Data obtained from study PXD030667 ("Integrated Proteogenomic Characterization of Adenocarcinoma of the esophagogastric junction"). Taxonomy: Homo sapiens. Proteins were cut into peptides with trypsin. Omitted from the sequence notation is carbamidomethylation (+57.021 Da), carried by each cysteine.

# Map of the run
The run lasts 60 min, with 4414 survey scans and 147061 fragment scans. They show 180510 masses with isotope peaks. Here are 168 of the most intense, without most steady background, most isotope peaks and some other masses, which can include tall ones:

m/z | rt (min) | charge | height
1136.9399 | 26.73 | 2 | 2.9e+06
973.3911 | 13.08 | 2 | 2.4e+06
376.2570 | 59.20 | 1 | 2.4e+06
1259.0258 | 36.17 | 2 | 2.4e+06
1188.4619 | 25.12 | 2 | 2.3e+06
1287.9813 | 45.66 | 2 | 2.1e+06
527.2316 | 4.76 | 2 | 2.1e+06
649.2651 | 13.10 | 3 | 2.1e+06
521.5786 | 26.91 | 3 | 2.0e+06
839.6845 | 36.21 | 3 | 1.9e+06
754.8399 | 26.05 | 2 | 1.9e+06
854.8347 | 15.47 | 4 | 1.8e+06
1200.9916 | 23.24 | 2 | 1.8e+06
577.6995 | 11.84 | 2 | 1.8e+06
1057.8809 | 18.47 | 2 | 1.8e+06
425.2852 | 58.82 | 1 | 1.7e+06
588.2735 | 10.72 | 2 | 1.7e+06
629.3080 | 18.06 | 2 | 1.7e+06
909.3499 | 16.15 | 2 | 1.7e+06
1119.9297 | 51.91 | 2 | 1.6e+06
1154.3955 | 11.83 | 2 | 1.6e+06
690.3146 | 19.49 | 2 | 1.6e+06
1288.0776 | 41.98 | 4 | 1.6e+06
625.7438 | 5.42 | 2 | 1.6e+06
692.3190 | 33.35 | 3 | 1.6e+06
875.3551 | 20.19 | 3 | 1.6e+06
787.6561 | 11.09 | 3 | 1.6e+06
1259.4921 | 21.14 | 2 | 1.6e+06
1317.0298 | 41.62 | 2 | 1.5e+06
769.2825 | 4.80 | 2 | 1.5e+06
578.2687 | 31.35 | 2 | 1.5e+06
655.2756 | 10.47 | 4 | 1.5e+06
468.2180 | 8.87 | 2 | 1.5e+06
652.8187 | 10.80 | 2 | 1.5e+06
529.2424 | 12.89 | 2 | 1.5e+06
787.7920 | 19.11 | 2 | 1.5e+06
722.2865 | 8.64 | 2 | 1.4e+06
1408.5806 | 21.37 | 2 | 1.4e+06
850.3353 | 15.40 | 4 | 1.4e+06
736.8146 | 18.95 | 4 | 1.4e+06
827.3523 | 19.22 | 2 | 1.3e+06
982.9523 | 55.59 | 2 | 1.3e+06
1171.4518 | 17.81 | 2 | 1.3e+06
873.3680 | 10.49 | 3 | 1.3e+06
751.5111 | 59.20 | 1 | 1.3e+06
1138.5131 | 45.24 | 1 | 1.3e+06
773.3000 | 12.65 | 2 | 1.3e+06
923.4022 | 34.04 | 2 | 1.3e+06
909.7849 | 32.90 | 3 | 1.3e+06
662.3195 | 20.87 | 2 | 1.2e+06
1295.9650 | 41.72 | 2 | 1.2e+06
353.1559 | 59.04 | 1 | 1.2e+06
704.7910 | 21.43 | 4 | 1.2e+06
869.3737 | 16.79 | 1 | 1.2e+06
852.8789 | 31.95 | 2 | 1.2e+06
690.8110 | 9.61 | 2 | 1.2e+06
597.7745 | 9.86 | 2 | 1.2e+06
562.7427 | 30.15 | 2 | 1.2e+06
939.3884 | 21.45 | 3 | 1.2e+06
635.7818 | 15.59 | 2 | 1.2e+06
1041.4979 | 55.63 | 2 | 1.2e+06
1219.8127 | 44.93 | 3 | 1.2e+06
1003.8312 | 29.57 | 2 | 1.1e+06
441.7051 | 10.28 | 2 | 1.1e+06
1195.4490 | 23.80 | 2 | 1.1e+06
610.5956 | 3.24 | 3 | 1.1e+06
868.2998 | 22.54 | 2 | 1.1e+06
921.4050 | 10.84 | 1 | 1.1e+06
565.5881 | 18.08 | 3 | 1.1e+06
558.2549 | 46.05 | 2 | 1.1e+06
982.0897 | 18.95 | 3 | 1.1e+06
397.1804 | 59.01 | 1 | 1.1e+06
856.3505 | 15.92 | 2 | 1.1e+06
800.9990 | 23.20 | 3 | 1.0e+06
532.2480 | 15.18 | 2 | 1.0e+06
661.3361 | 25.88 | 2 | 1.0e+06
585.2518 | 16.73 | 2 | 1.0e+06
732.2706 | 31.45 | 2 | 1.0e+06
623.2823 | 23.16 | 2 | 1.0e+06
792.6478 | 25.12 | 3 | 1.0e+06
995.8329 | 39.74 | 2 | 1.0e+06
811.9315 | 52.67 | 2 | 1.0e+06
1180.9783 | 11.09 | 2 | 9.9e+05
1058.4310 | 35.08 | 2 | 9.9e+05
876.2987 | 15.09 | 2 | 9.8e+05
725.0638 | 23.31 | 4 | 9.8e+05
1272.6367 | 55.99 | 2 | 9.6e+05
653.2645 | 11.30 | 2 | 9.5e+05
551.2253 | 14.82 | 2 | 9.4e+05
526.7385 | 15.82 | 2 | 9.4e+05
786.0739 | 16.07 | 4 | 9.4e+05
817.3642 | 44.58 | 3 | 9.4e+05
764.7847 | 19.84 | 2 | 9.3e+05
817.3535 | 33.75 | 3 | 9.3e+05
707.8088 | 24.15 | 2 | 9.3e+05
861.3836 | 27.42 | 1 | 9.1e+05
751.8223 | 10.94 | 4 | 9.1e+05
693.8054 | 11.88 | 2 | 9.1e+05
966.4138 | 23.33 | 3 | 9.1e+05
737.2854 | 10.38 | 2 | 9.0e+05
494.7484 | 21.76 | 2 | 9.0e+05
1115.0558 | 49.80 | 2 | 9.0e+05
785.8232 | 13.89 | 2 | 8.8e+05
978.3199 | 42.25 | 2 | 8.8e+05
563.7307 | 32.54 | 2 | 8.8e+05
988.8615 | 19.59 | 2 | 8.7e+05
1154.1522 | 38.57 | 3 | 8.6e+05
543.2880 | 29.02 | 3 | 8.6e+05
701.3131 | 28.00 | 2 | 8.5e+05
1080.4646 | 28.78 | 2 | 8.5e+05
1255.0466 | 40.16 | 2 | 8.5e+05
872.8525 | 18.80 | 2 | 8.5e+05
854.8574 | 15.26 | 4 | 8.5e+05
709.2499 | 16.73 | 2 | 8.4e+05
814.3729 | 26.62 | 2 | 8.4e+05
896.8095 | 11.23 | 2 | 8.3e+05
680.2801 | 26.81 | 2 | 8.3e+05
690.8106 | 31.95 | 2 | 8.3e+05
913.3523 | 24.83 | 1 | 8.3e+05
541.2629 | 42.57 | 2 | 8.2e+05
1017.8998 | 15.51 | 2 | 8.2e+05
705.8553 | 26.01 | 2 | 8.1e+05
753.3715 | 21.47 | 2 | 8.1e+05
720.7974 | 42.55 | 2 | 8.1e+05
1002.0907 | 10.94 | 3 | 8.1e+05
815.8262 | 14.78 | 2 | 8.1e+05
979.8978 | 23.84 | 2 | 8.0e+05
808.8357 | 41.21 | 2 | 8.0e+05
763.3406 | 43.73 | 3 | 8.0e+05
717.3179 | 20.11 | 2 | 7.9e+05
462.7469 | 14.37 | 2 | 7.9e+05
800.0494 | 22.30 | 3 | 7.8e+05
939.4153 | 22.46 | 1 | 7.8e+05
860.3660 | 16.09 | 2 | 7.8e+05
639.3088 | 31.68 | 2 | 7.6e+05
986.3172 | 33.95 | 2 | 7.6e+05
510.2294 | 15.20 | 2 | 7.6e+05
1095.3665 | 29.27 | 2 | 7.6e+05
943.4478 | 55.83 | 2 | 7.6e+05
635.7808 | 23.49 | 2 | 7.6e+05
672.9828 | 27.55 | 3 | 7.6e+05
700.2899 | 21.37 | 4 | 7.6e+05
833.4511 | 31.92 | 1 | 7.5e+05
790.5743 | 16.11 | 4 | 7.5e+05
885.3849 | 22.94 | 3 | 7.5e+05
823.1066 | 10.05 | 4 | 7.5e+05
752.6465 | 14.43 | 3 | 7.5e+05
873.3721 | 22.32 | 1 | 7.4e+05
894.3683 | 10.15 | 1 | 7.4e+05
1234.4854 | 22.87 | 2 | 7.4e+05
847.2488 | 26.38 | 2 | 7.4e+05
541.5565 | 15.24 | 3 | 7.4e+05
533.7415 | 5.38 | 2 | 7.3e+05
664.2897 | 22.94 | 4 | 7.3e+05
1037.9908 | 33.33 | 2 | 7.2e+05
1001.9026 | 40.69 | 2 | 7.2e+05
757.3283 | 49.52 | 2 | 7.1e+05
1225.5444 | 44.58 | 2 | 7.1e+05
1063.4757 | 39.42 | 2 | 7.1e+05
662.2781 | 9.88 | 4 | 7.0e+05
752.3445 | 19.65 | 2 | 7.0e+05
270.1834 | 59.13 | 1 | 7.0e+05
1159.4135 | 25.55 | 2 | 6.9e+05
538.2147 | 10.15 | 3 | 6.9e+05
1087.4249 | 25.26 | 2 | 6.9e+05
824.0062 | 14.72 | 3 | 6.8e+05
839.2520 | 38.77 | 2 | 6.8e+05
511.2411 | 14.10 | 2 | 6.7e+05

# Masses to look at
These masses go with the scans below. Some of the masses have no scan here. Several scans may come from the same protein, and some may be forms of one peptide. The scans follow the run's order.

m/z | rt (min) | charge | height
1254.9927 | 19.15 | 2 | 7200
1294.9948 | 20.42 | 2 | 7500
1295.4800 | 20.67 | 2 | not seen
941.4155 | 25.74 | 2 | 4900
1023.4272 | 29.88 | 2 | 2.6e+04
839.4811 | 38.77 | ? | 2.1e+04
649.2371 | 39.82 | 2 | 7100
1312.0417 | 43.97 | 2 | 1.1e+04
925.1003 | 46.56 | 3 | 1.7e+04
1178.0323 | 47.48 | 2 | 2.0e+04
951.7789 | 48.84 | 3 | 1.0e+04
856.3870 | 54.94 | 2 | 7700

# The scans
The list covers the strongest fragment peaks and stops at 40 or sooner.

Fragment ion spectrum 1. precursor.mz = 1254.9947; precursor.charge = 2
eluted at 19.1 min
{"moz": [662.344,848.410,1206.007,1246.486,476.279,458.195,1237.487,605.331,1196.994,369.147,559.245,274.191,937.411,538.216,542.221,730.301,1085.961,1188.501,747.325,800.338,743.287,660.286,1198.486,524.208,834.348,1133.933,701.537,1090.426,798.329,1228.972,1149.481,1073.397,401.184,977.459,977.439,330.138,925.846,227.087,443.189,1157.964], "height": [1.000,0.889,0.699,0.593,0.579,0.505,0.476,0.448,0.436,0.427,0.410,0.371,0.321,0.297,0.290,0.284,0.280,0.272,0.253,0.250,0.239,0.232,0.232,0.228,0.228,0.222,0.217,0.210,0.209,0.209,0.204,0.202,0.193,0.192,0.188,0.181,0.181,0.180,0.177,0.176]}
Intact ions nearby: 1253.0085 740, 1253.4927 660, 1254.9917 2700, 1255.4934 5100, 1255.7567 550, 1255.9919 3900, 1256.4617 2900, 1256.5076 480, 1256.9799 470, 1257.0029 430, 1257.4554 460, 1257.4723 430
Match: NQSGATTSSGDTES[+79.9663]EEGEGETTVR (prob. 80%); alternatively NQSGATTSSGDT[+79.9663]ESEEGEGETTVR (prob. 10%)
The site of the modification is ambiguous.
Source protein: Solute carrier family 45 member 4 (SLC45A4, Q5BKX6)
What each peak is (best match):
274.191,y2+
330.138,b3+
369.147,b4-H2O+
458.195,b5+
476.279,y4+
542.221,b6-NH3+
559.245,b6+
605.331,y5+
660.286,b7+
662.344,y6+
730.301,b8-NH3+
743.287,y13-H2O++
747.325,b8+
834.348,b9+
848.410,y8+
977.459,y9+
1090.426,y21++
1133.933,y22++
1206.007,p-H3PO4++
1246.486,p-NH3++

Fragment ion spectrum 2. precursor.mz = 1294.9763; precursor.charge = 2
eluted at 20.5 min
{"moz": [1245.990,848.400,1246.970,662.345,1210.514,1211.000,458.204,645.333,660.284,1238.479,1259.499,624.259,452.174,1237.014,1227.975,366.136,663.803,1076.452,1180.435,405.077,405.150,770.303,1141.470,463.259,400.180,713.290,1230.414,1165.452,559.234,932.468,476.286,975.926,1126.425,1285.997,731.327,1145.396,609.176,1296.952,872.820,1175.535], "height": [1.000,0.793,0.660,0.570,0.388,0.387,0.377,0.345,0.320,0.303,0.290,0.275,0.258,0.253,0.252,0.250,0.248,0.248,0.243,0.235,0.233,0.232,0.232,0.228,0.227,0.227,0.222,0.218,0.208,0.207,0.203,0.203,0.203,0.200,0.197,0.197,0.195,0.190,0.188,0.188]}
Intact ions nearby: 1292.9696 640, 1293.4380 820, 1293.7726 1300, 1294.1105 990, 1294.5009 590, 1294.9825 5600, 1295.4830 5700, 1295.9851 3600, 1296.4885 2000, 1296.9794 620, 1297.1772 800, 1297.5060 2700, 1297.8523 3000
Match: NQSGATTSS[+79.9663]GDTES[+79.9663]EEGEGETTVR (prob. 25%); alternatively NQSGATTS[+79.9663]SGDTES[+79.9663]EEGEGETTVR (prob. 20%); alternatively NQSGATT[+79.9663]SSGDTES[+79.9663]EEGEGETTVR (prob. 10%); alternatively NQSGATTSSGDT[+79.9663]ES[+79.9663]EEGEGETTVR (prob. 10%)
The site of the modification is ambiguous.
Source protein: Solute carrier family 45 member 4 (SLC45A4, Q5BKX6), if the peptide is right
What each peak is (best match):
458.204,b5+
476.286,y4+
660.284,b7+
662.345,y6+
848.400,y8+
872.820,y16-H3PO4++
1175.535,y11-H3PO4+
1245.990,p-H3PO4++
1285.997,p-H2O++

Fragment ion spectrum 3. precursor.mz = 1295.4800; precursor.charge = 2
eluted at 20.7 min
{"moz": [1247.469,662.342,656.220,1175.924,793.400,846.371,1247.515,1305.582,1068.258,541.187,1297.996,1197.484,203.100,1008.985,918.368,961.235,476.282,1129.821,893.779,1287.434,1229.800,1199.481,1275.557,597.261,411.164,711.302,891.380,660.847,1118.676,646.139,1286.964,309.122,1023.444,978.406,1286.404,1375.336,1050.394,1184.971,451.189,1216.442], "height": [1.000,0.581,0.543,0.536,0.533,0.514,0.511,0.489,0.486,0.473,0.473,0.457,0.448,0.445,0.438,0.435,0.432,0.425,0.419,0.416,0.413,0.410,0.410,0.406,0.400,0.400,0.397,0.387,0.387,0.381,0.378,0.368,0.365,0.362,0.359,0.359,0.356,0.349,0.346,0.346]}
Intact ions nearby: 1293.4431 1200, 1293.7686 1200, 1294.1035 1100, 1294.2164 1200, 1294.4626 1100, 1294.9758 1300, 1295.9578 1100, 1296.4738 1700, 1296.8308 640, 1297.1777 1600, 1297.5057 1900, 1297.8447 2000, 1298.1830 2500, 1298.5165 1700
Match: NQSGATTS[+79.9663]SGDTES[+79.9663]EEGEGETTVR as its M+1 isotope (prob. 10%); alternatively NQSGATTSSGDT[+79.9663]ES[+79.9663]EEGEGETTVR as its M+1 isotope (prob. 10%); alternatively NQSGATTSS[+79.9663]GDTES[+79.9663]EEGEGETTVR as its M+1 isotope (prob. 10%); alternatively NQS[+79.9663]GATTSSGDTES[+79.9663]EEGEGETTVR as its M+1 isotope (prob. 5%)
The site of the modification is ambiguous.
Source protein: Solute carrier family 45 member 4 (SLC45A4, Q5BKX6), if the peptide is right
What each peak is (best match):
476.282,y4+
662.342,y6+

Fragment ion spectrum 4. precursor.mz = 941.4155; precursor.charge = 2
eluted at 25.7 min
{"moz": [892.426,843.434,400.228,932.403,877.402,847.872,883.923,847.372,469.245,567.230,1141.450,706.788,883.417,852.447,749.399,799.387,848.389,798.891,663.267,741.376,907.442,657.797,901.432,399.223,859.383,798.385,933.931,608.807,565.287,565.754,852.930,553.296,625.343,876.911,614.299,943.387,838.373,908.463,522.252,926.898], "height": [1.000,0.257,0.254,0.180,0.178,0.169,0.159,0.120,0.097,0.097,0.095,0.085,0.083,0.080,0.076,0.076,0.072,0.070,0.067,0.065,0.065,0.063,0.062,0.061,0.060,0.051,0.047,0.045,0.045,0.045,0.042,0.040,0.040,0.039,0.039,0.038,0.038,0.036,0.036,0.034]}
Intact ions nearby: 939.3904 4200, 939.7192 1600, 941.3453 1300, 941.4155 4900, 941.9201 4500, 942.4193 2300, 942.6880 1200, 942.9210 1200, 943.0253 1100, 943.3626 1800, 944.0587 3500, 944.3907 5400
Match: STPLASPSPS[+79.9663]PGRS[+79.9663]PQR (prob. 95%)
Source protein: Protein ELYS (AHCTF1, Q8WYP5)
What each peak is:
399.223,b4+
400.228,y3+
469.245,y4-H3PO4+
553.296,int(PLASPS)
565.754,y10-H3PO4++
567.230,y4+
625.343,y5-H3PO4+
657.797,y12-H3PO4++
663.267,y11++
706.788,y12++
741.376,b8+
798.385,y15-H3PO4++
798.891,y15-H3PO4++ isotope
799.387,y15-H3PO4++ 2nd isotope
838.373,y15-H2O++
847.372,y15++
847.872,y15++ isotope
859.383,y7-H2O+
877.402,y7+
892.426,p-H3PO4++
907.442,b10-H3PO4+
932.403,p-H2O++
1141.450,y9+

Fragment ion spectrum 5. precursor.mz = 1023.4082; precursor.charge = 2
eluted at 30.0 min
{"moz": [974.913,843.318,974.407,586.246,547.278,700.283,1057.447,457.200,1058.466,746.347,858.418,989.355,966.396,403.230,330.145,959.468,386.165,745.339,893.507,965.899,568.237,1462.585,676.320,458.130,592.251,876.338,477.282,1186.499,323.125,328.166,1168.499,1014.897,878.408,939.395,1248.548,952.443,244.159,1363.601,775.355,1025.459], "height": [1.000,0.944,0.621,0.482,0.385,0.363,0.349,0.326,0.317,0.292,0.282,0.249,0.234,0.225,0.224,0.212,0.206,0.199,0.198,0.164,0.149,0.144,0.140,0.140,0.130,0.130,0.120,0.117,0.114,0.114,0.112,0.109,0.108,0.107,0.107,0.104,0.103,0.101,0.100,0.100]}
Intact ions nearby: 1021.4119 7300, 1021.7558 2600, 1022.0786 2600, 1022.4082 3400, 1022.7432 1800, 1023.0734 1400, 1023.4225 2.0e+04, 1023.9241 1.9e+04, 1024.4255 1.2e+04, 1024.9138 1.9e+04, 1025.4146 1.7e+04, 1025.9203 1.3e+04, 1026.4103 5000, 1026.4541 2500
Match: AGGAEAENCETIS[+79.9663]EGSIDR (prob. 98%)
Source protein: Solute carrier family 45 member 4 (SLC45A4, Q5BKX6)
What each peak is:
386.165,b5+
403.230,y3+
457.200,b6+
547.278,y5+
568.237,b7-H2O+
586.246,b7+
676.320,y6+
700.283,b8+
745.339,y7-H3PO4+
843.318,y7+
858.418,y8-H3PO4+
959.468,y9-H3PO4+
974.407,p-H3PO4++
974.913,p-H3PO4++ isotope
989.355,b10+
1014.897,p-NH3++
1057.447,y9+
1186.499,y10+
1248.548,y11-H3PO4+

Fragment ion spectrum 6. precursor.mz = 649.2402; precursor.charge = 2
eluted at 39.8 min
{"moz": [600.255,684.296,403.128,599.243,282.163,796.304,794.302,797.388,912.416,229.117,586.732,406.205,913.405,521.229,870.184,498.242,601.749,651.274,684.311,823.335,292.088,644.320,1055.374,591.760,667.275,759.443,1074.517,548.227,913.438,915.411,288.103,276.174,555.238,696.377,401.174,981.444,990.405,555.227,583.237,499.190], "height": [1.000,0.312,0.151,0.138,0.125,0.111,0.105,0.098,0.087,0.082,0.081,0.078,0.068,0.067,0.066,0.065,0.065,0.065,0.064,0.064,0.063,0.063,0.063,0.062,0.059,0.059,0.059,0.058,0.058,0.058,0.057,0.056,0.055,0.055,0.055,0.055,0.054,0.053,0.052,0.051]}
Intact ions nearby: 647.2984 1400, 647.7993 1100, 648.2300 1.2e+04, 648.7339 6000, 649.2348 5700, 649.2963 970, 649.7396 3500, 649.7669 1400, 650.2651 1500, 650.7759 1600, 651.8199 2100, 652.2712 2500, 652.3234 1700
Match: S[+79.9663]MSDLYDMQK (prob. 55%); alternatively SMS[+79.9663]DLYDMQK (prob. 45%)
The site of the modification is ambiguous.
Source protein: Solute carrier family 45 member 4 (SLC45A4, Q5BKX6)
What each peak is (best match):
229.117,int(DL)
288.103,b3-H3PO4+
403.128,b4-H3PO4+
406.205,y3+
521.229,y4+
600.255,p-H3PO4++
667.275,y5-NH3+
684.296,y5+
794.302,b7-H3PO4+
797.388,y6+
912.416,y7+
981.444,y8-H2O+

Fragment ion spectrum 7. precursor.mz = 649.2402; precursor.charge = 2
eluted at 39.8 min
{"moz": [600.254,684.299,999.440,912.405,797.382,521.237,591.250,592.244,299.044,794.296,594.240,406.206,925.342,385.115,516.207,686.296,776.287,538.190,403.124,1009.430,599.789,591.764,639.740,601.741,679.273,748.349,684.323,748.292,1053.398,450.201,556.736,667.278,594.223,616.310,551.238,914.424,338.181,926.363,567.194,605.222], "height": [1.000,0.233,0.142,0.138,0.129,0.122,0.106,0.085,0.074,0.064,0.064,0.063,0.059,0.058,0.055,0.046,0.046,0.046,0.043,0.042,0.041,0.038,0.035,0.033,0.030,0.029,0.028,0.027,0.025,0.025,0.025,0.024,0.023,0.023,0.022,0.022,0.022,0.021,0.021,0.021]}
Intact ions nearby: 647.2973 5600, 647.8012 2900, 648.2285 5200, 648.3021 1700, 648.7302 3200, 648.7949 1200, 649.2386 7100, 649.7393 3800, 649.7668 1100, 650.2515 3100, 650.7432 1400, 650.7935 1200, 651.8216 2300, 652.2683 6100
Match: S[+79.9663]MSDLYDMQK (prob. 98%)
Source protein: Solute carrier family 45 member 4 (SLC45A4, Q5BKX6)
What each peak is:
299.044,b2+
403.124,b4-H3PO4+
406.206,y3+
516.207,b5-H3PO4+
521.237,y4+
538.190,int(YDMQ)
556.736,y9-H2O++
600.254,p-H3PO4++
667.278,y5-NH3+
679.273,b6-H3PO4+
684.299,y5+
794.296,b7-H3PO4+
797.382,y6+
912.405,y7+
925.342,b8-H3PO4+
999.440,y8+
1053.398,b9-H3PO4+

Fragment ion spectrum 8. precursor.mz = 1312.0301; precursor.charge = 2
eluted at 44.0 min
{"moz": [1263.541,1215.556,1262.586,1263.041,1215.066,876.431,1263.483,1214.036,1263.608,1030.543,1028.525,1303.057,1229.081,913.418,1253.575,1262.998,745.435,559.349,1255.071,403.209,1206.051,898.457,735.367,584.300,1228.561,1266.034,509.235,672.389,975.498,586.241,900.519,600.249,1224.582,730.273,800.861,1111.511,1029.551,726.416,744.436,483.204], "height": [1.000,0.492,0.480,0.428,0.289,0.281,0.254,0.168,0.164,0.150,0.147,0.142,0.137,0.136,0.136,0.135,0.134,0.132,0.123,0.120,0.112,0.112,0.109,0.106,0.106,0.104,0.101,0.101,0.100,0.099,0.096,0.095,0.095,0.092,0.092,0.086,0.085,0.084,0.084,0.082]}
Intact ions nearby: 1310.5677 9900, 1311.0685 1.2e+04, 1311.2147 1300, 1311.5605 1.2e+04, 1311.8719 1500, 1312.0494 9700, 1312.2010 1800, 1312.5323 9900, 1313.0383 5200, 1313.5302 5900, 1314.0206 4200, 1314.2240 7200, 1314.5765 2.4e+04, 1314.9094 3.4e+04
Match: AGGAEAENCETIS[+79.9663]EGS[+79.9663]IDRIPMR (prob. 55%); alternatively AGGAEAENCET[+79.9663]ISEGS[+79.9663]IDRIPMR (prob. 20%); alternatively AGGAEAENCET[+79.9663]IS[+79.9663]EGSIDRIPMR (prob. 10%)
The site of the modification is ambiguous.
Source protein: Solute carrier family 45 member 4 (SLC45A4, Q5BKX6)
What each peak is (best match):
403.209,y3+
586.241,b7+
672.389,y5+
900.519,y7+
913.418,y15-H3PO4++
1253.575,y10+
1263.041,p-H3PO4++
1263.541,p-H3PO4++ isotope

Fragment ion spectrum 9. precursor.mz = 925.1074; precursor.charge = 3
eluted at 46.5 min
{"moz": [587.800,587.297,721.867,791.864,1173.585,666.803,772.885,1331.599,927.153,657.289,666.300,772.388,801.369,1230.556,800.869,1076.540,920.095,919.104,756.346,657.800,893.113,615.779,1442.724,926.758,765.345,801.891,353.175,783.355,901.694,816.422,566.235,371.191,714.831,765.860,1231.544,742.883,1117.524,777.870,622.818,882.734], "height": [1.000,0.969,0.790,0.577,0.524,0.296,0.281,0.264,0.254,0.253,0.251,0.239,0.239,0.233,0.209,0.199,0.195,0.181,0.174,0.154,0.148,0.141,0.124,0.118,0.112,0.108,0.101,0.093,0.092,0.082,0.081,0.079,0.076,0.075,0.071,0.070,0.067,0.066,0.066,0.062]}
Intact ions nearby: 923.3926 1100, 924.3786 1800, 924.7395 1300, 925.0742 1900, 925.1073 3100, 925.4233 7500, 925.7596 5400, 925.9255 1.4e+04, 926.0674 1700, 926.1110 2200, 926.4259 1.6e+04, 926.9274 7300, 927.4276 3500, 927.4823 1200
Match: S[+79.9663]PLLSASHSGNVTPTAPPYLQESSPR (prob. 60%); alternatively SPLLS[+79.9663]ASHSGNVTPTAPPYLQESSPR (prob. 15%); alternatively SPLLSAS[+79.9663]HSGNVTPTAPPYLQESSPR (prob. 5%); alternatively SPLLSASHS[+79.9663]GNVTPTAPPYLQESSPR (prob. 5%)
The site of the modification is ambiguous.
Source protein: Type 2 phosphatidylinositol 4,5-bisphosphate 4-phosphatase (PIP4P2, Q8N4L2)
What each peak is (best match):
371.191,int(LQE)
566.235,b11++
587.297,y10++
587.800,y10++ isotope
615.779,b12++
622.818,y11++
657.289,b13-H2O++
657.800,b13-NH3++
666.300,b13++
666.803,b13++ isotope
714.831,b14++
721.867,y13++
756.346,b15-H2O++
765.345,b15++
772.388,y14++
772.885,y14++ isotope
791.864,b16-H2O++
800.869,b16++
801.369,b16++ isotope
816.422,y7+
919.104,p-H2O+++
1076.540,y9+
1173.585,y10+
1230.556,b12+
1331.599,b13+
1442.724,y13+

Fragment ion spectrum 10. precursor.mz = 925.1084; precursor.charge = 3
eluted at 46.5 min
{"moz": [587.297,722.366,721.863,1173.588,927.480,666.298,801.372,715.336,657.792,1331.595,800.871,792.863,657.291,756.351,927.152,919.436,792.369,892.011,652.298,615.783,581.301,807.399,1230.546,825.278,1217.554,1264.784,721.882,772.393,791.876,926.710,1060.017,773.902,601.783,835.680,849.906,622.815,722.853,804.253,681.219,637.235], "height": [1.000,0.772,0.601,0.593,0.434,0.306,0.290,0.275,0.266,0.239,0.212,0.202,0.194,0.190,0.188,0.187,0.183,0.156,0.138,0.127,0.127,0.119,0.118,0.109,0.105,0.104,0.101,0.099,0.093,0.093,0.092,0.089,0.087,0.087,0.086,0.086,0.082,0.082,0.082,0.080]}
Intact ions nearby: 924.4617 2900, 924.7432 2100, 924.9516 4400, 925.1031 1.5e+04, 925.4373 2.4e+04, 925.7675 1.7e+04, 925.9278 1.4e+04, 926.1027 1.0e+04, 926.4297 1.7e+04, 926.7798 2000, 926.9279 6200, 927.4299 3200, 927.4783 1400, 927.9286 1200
Match: S[+79.9663]PLLSASHSGNVTPTAPPYLQESSPR (prob. 40%); alternatively SPLLS[+79.9663]ASHSGNVTPTAPPYLQESSPR (prob. 10%)
The site of the modification is ambiguous.
Source protein: Type 2 phosphatidylinositol 4,5-bisphosphate 4-phosphatase (PIP4P2, Q8N4L2), if the peptide is right
What each peak is (best match):
587.297,y10++
615.783,b12++
622.815,y11++
657.291,b13-H2O++
657.792,b13-NH3++
666.298,b13++
721.863,y13++
722.366,y13++ isotope
756.351,b15-H2O++
772.393,y14++
800.871,b16++
801.372,b16++ isotope
919.436,p-NH3+++
1173.588,y10+
1230.546,b12+
1331.595,b13+

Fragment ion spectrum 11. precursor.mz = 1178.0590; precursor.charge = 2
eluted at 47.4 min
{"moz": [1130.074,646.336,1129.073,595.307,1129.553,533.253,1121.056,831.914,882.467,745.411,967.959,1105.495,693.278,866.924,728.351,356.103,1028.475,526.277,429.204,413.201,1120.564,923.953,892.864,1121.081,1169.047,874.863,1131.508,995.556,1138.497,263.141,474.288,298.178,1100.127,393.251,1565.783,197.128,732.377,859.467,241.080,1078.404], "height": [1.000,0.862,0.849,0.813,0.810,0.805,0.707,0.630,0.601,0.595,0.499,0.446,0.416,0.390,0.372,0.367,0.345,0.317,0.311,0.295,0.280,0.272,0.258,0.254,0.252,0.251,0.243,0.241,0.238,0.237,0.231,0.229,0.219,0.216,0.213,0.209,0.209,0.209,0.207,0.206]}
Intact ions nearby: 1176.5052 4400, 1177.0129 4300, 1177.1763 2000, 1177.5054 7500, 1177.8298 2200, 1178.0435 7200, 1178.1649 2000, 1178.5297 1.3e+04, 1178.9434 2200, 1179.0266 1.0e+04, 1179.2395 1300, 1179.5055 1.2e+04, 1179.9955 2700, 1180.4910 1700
Match: LPISDS[+79.9663]PPDTQEIHVIEQEK (prob. 85%)
Source protein: Protein ELYS (AHCTF1, Q8WYP5)
What each peak is:
393.251,b4-H2O+
413.201,int(PISD)
526.277,b5+
533.253,y4+
595.307,b6-H3PO4+
646.336,y5+
693.278,b6+
745.411,y6+
831.914,y14++
882.467,y7+
923.953,y16-H3PO4++
967.959,b17-NH3++
995.556,y8+
1129.073,p-H3PO4++
1169.047,p-H2O++
1565.783,y13+

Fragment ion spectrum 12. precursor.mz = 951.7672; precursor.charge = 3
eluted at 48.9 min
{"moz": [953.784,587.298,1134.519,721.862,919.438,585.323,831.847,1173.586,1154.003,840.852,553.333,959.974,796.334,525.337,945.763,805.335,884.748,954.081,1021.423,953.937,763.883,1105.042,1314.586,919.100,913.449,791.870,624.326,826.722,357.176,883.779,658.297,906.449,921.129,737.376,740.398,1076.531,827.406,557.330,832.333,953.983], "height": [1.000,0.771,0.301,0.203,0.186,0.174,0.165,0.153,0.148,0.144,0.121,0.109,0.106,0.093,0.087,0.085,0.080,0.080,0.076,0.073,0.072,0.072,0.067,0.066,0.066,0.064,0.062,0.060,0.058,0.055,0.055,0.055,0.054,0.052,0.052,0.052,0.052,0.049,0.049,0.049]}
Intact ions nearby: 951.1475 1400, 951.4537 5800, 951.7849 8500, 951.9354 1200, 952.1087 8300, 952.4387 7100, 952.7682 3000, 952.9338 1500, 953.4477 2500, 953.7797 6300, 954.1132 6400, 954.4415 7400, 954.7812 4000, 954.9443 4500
Match: S[+79.9663]PLLSASHSGNVT[+79.9663]PTAPPYLQESSPR (prob. 25%); alternatively S[+79.9663]PLLS[+79.9663]ASHSGNVTPTAPPYLQESSPR (prob. 10%); alternatively S[+79.9663]PLLSASHS[+79.9663]GNVTPTAPPYLQESSPR (prob. 5%); alternatively S[+79.9663]PLLSAS[+79.9663]HSGNVTPTAPPYLQESSPR (prob. 5%)
The site of the modification is ambiguous.
Source protein: Type 2 phosphatidylinositol 4,5-bisphosphate 4-phosphatase (PIP4P2, Q8N4L2), if the peptide is right
What each peak is (best match):
587.298,y10++
721.862,y13++
791.870,b16-H3PO4++
796.334,b15-H2O++
805.335,b15++
831.847,b16-H2O++
832.333,b16-NH3++
840.852,b16++
919.100,p-H3PO4+++
919.438,p-H3PO4+++ isotope
945.763,p-H2O+++
1076.531,y9+
1173.586,y10+

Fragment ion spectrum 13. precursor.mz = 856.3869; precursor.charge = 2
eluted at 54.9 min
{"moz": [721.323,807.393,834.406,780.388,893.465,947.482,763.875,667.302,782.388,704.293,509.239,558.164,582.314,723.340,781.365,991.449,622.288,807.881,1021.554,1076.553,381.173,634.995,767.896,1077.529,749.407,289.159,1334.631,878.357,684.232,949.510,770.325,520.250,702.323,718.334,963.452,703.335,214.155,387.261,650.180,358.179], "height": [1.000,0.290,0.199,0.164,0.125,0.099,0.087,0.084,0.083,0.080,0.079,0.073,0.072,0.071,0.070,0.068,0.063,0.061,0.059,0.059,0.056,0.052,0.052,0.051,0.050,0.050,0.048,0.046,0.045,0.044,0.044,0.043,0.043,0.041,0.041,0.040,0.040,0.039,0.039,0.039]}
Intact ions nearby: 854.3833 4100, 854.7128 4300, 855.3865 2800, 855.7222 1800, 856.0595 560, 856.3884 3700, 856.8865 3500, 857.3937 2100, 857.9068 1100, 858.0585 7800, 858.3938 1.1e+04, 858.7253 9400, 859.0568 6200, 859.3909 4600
Match: SGPS[+79.9663]LNELIPDGYNR (prob. 80%); alternatively S[+79.9663]GPSLNELIPDGYNR (prob. 15%)
The site of the modification is ambiguous.
Source protein: Protein ELYS (AHCTF1, Q8WYP5)
What each peak is (best match):
289.159,y2+
509.239,y4+
667.302,b7-H3PO4+
704.293,y6-NH3+
721.323,y6+
763.875,y14-H3PO4++
780.388,b8-H3PO4+
807.393,p-H3PO4++
834.406,y7+
878.357,b8+
893.465,b9-H3PO4+
947.482,y8+
963.452,a9+
991.449,b9+
1076.553,y9+

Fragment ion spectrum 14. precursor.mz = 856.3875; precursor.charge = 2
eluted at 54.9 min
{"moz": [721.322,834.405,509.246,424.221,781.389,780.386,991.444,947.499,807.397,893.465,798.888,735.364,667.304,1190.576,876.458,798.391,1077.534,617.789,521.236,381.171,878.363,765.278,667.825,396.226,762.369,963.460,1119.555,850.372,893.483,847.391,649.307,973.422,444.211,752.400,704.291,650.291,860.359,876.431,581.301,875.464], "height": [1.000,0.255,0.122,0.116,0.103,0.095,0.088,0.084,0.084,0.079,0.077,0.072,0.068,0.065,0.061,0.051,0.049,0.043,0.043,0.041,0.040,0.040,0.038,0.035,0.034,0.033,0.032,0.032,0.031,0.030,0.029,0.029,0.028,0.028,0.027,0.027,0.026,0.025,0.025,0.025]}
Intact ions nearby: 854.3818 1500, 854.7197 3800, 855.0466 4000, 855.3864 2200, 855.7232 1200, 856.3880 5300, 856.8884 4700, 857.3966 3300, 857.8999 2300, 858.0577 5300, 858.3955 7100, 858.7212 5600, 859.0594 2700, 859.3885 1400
Match: SGPS[+79.9663]LNELIPDGYNR (prob. 80%); alternatively S[+79.9663]GPSLNELIPDGYNR (prob. 10%)
The site of the modification is ambiguous.
Source protein: Protein ELYS (AHCTF1, Q8WYP5)
What each peak is (best match):
424.221,b5-H3PO4+
509.246,y4+
667.304,b7-H3PO4+
704.291,y6-NH3+
721.322,y6+
735.364,y13-H3PO4++
765.278,b7+
780.386,b8-H3PO4+
807.397,p-H3PO4++
834.405,y7+
850.372,a8+
860.359,b8-H2O+
878.363,b8+
893.465,b9-H3PO4+
947.499,y8+
991.444,b9+
1190.576,y10+

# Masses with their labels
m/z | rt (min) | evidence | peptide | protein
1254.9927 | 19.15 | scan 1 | NQSGATTSSGDTES[+79.9663]EEGEGETTVR (site uncertain) | SLC45A4
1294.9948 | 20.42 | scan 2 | NQSGATTSS[+79.9663]GDTES[+79.9663]EEGEGETTVR (only a guess) | SLC45A4, if the peptide is right
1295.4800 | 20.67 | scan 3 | NQSGATTS[+79.9663]SGDTES[+79.9663]EEGEGETTVR as its M+1 isotope (only a guess) | SLC45A4, if the peptide is right
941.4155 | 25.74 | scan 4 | STPLASPSPS[+79.9663]PGRS[+79.9663]PQR | AHCTF1
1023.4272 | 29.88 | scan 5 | AGGAEAENCETIS[+79.9663]EGSIDR | SLC45A4
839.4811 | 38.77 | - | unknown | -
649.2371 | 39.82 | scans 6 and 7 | S[+79.9663]MSDLYDMQK | SLC45A4
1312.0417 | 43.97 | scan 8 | AGGAEAENCETIS[+79.9663]EGS[+79.9663]IDRIPMR (site uncertain) | SLC45A4
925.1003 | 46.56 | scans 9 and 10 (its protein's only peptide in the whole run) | S[+79.9663]PLLSASHSGNVTPTAPPYLQESSPR (site uncertain) | PIP4P2 (rests on one peptide)
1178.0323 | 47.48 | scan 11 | LPISDS[+79.9663]PPDTQEIHVIEQEK | AHCTF1
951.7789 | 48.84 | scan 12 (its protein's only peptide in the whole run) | S[+79.9663]PLLSASHSGNVT[+79.9663]PTAPPYLQESSPR (only a guess) | PIP4P2, if the peptide is right (rests on one peptide)
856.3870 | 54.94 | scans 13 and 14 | SGPS[+79.9663]LNELIPDGYNR (site uncertain) | AHCTF1

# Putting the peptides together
- Scans 1, 5, 6, 7 and 8: 4 peptides of Solute carrier family 45 member 4 (SLC45A4, Q5BKX6). These scans cover residues 28-50, 454-463 and 472-495 of its 768 residues. Scans 2 and 3 may belong here too.
- Scans 4, 11, 13 and 14: 3 peptides of Protein ELYS (AHCTF1, Q8WYP5). These scans cover residues 506-520, 1209-1225 and 1508-1527 of its 2266 residues.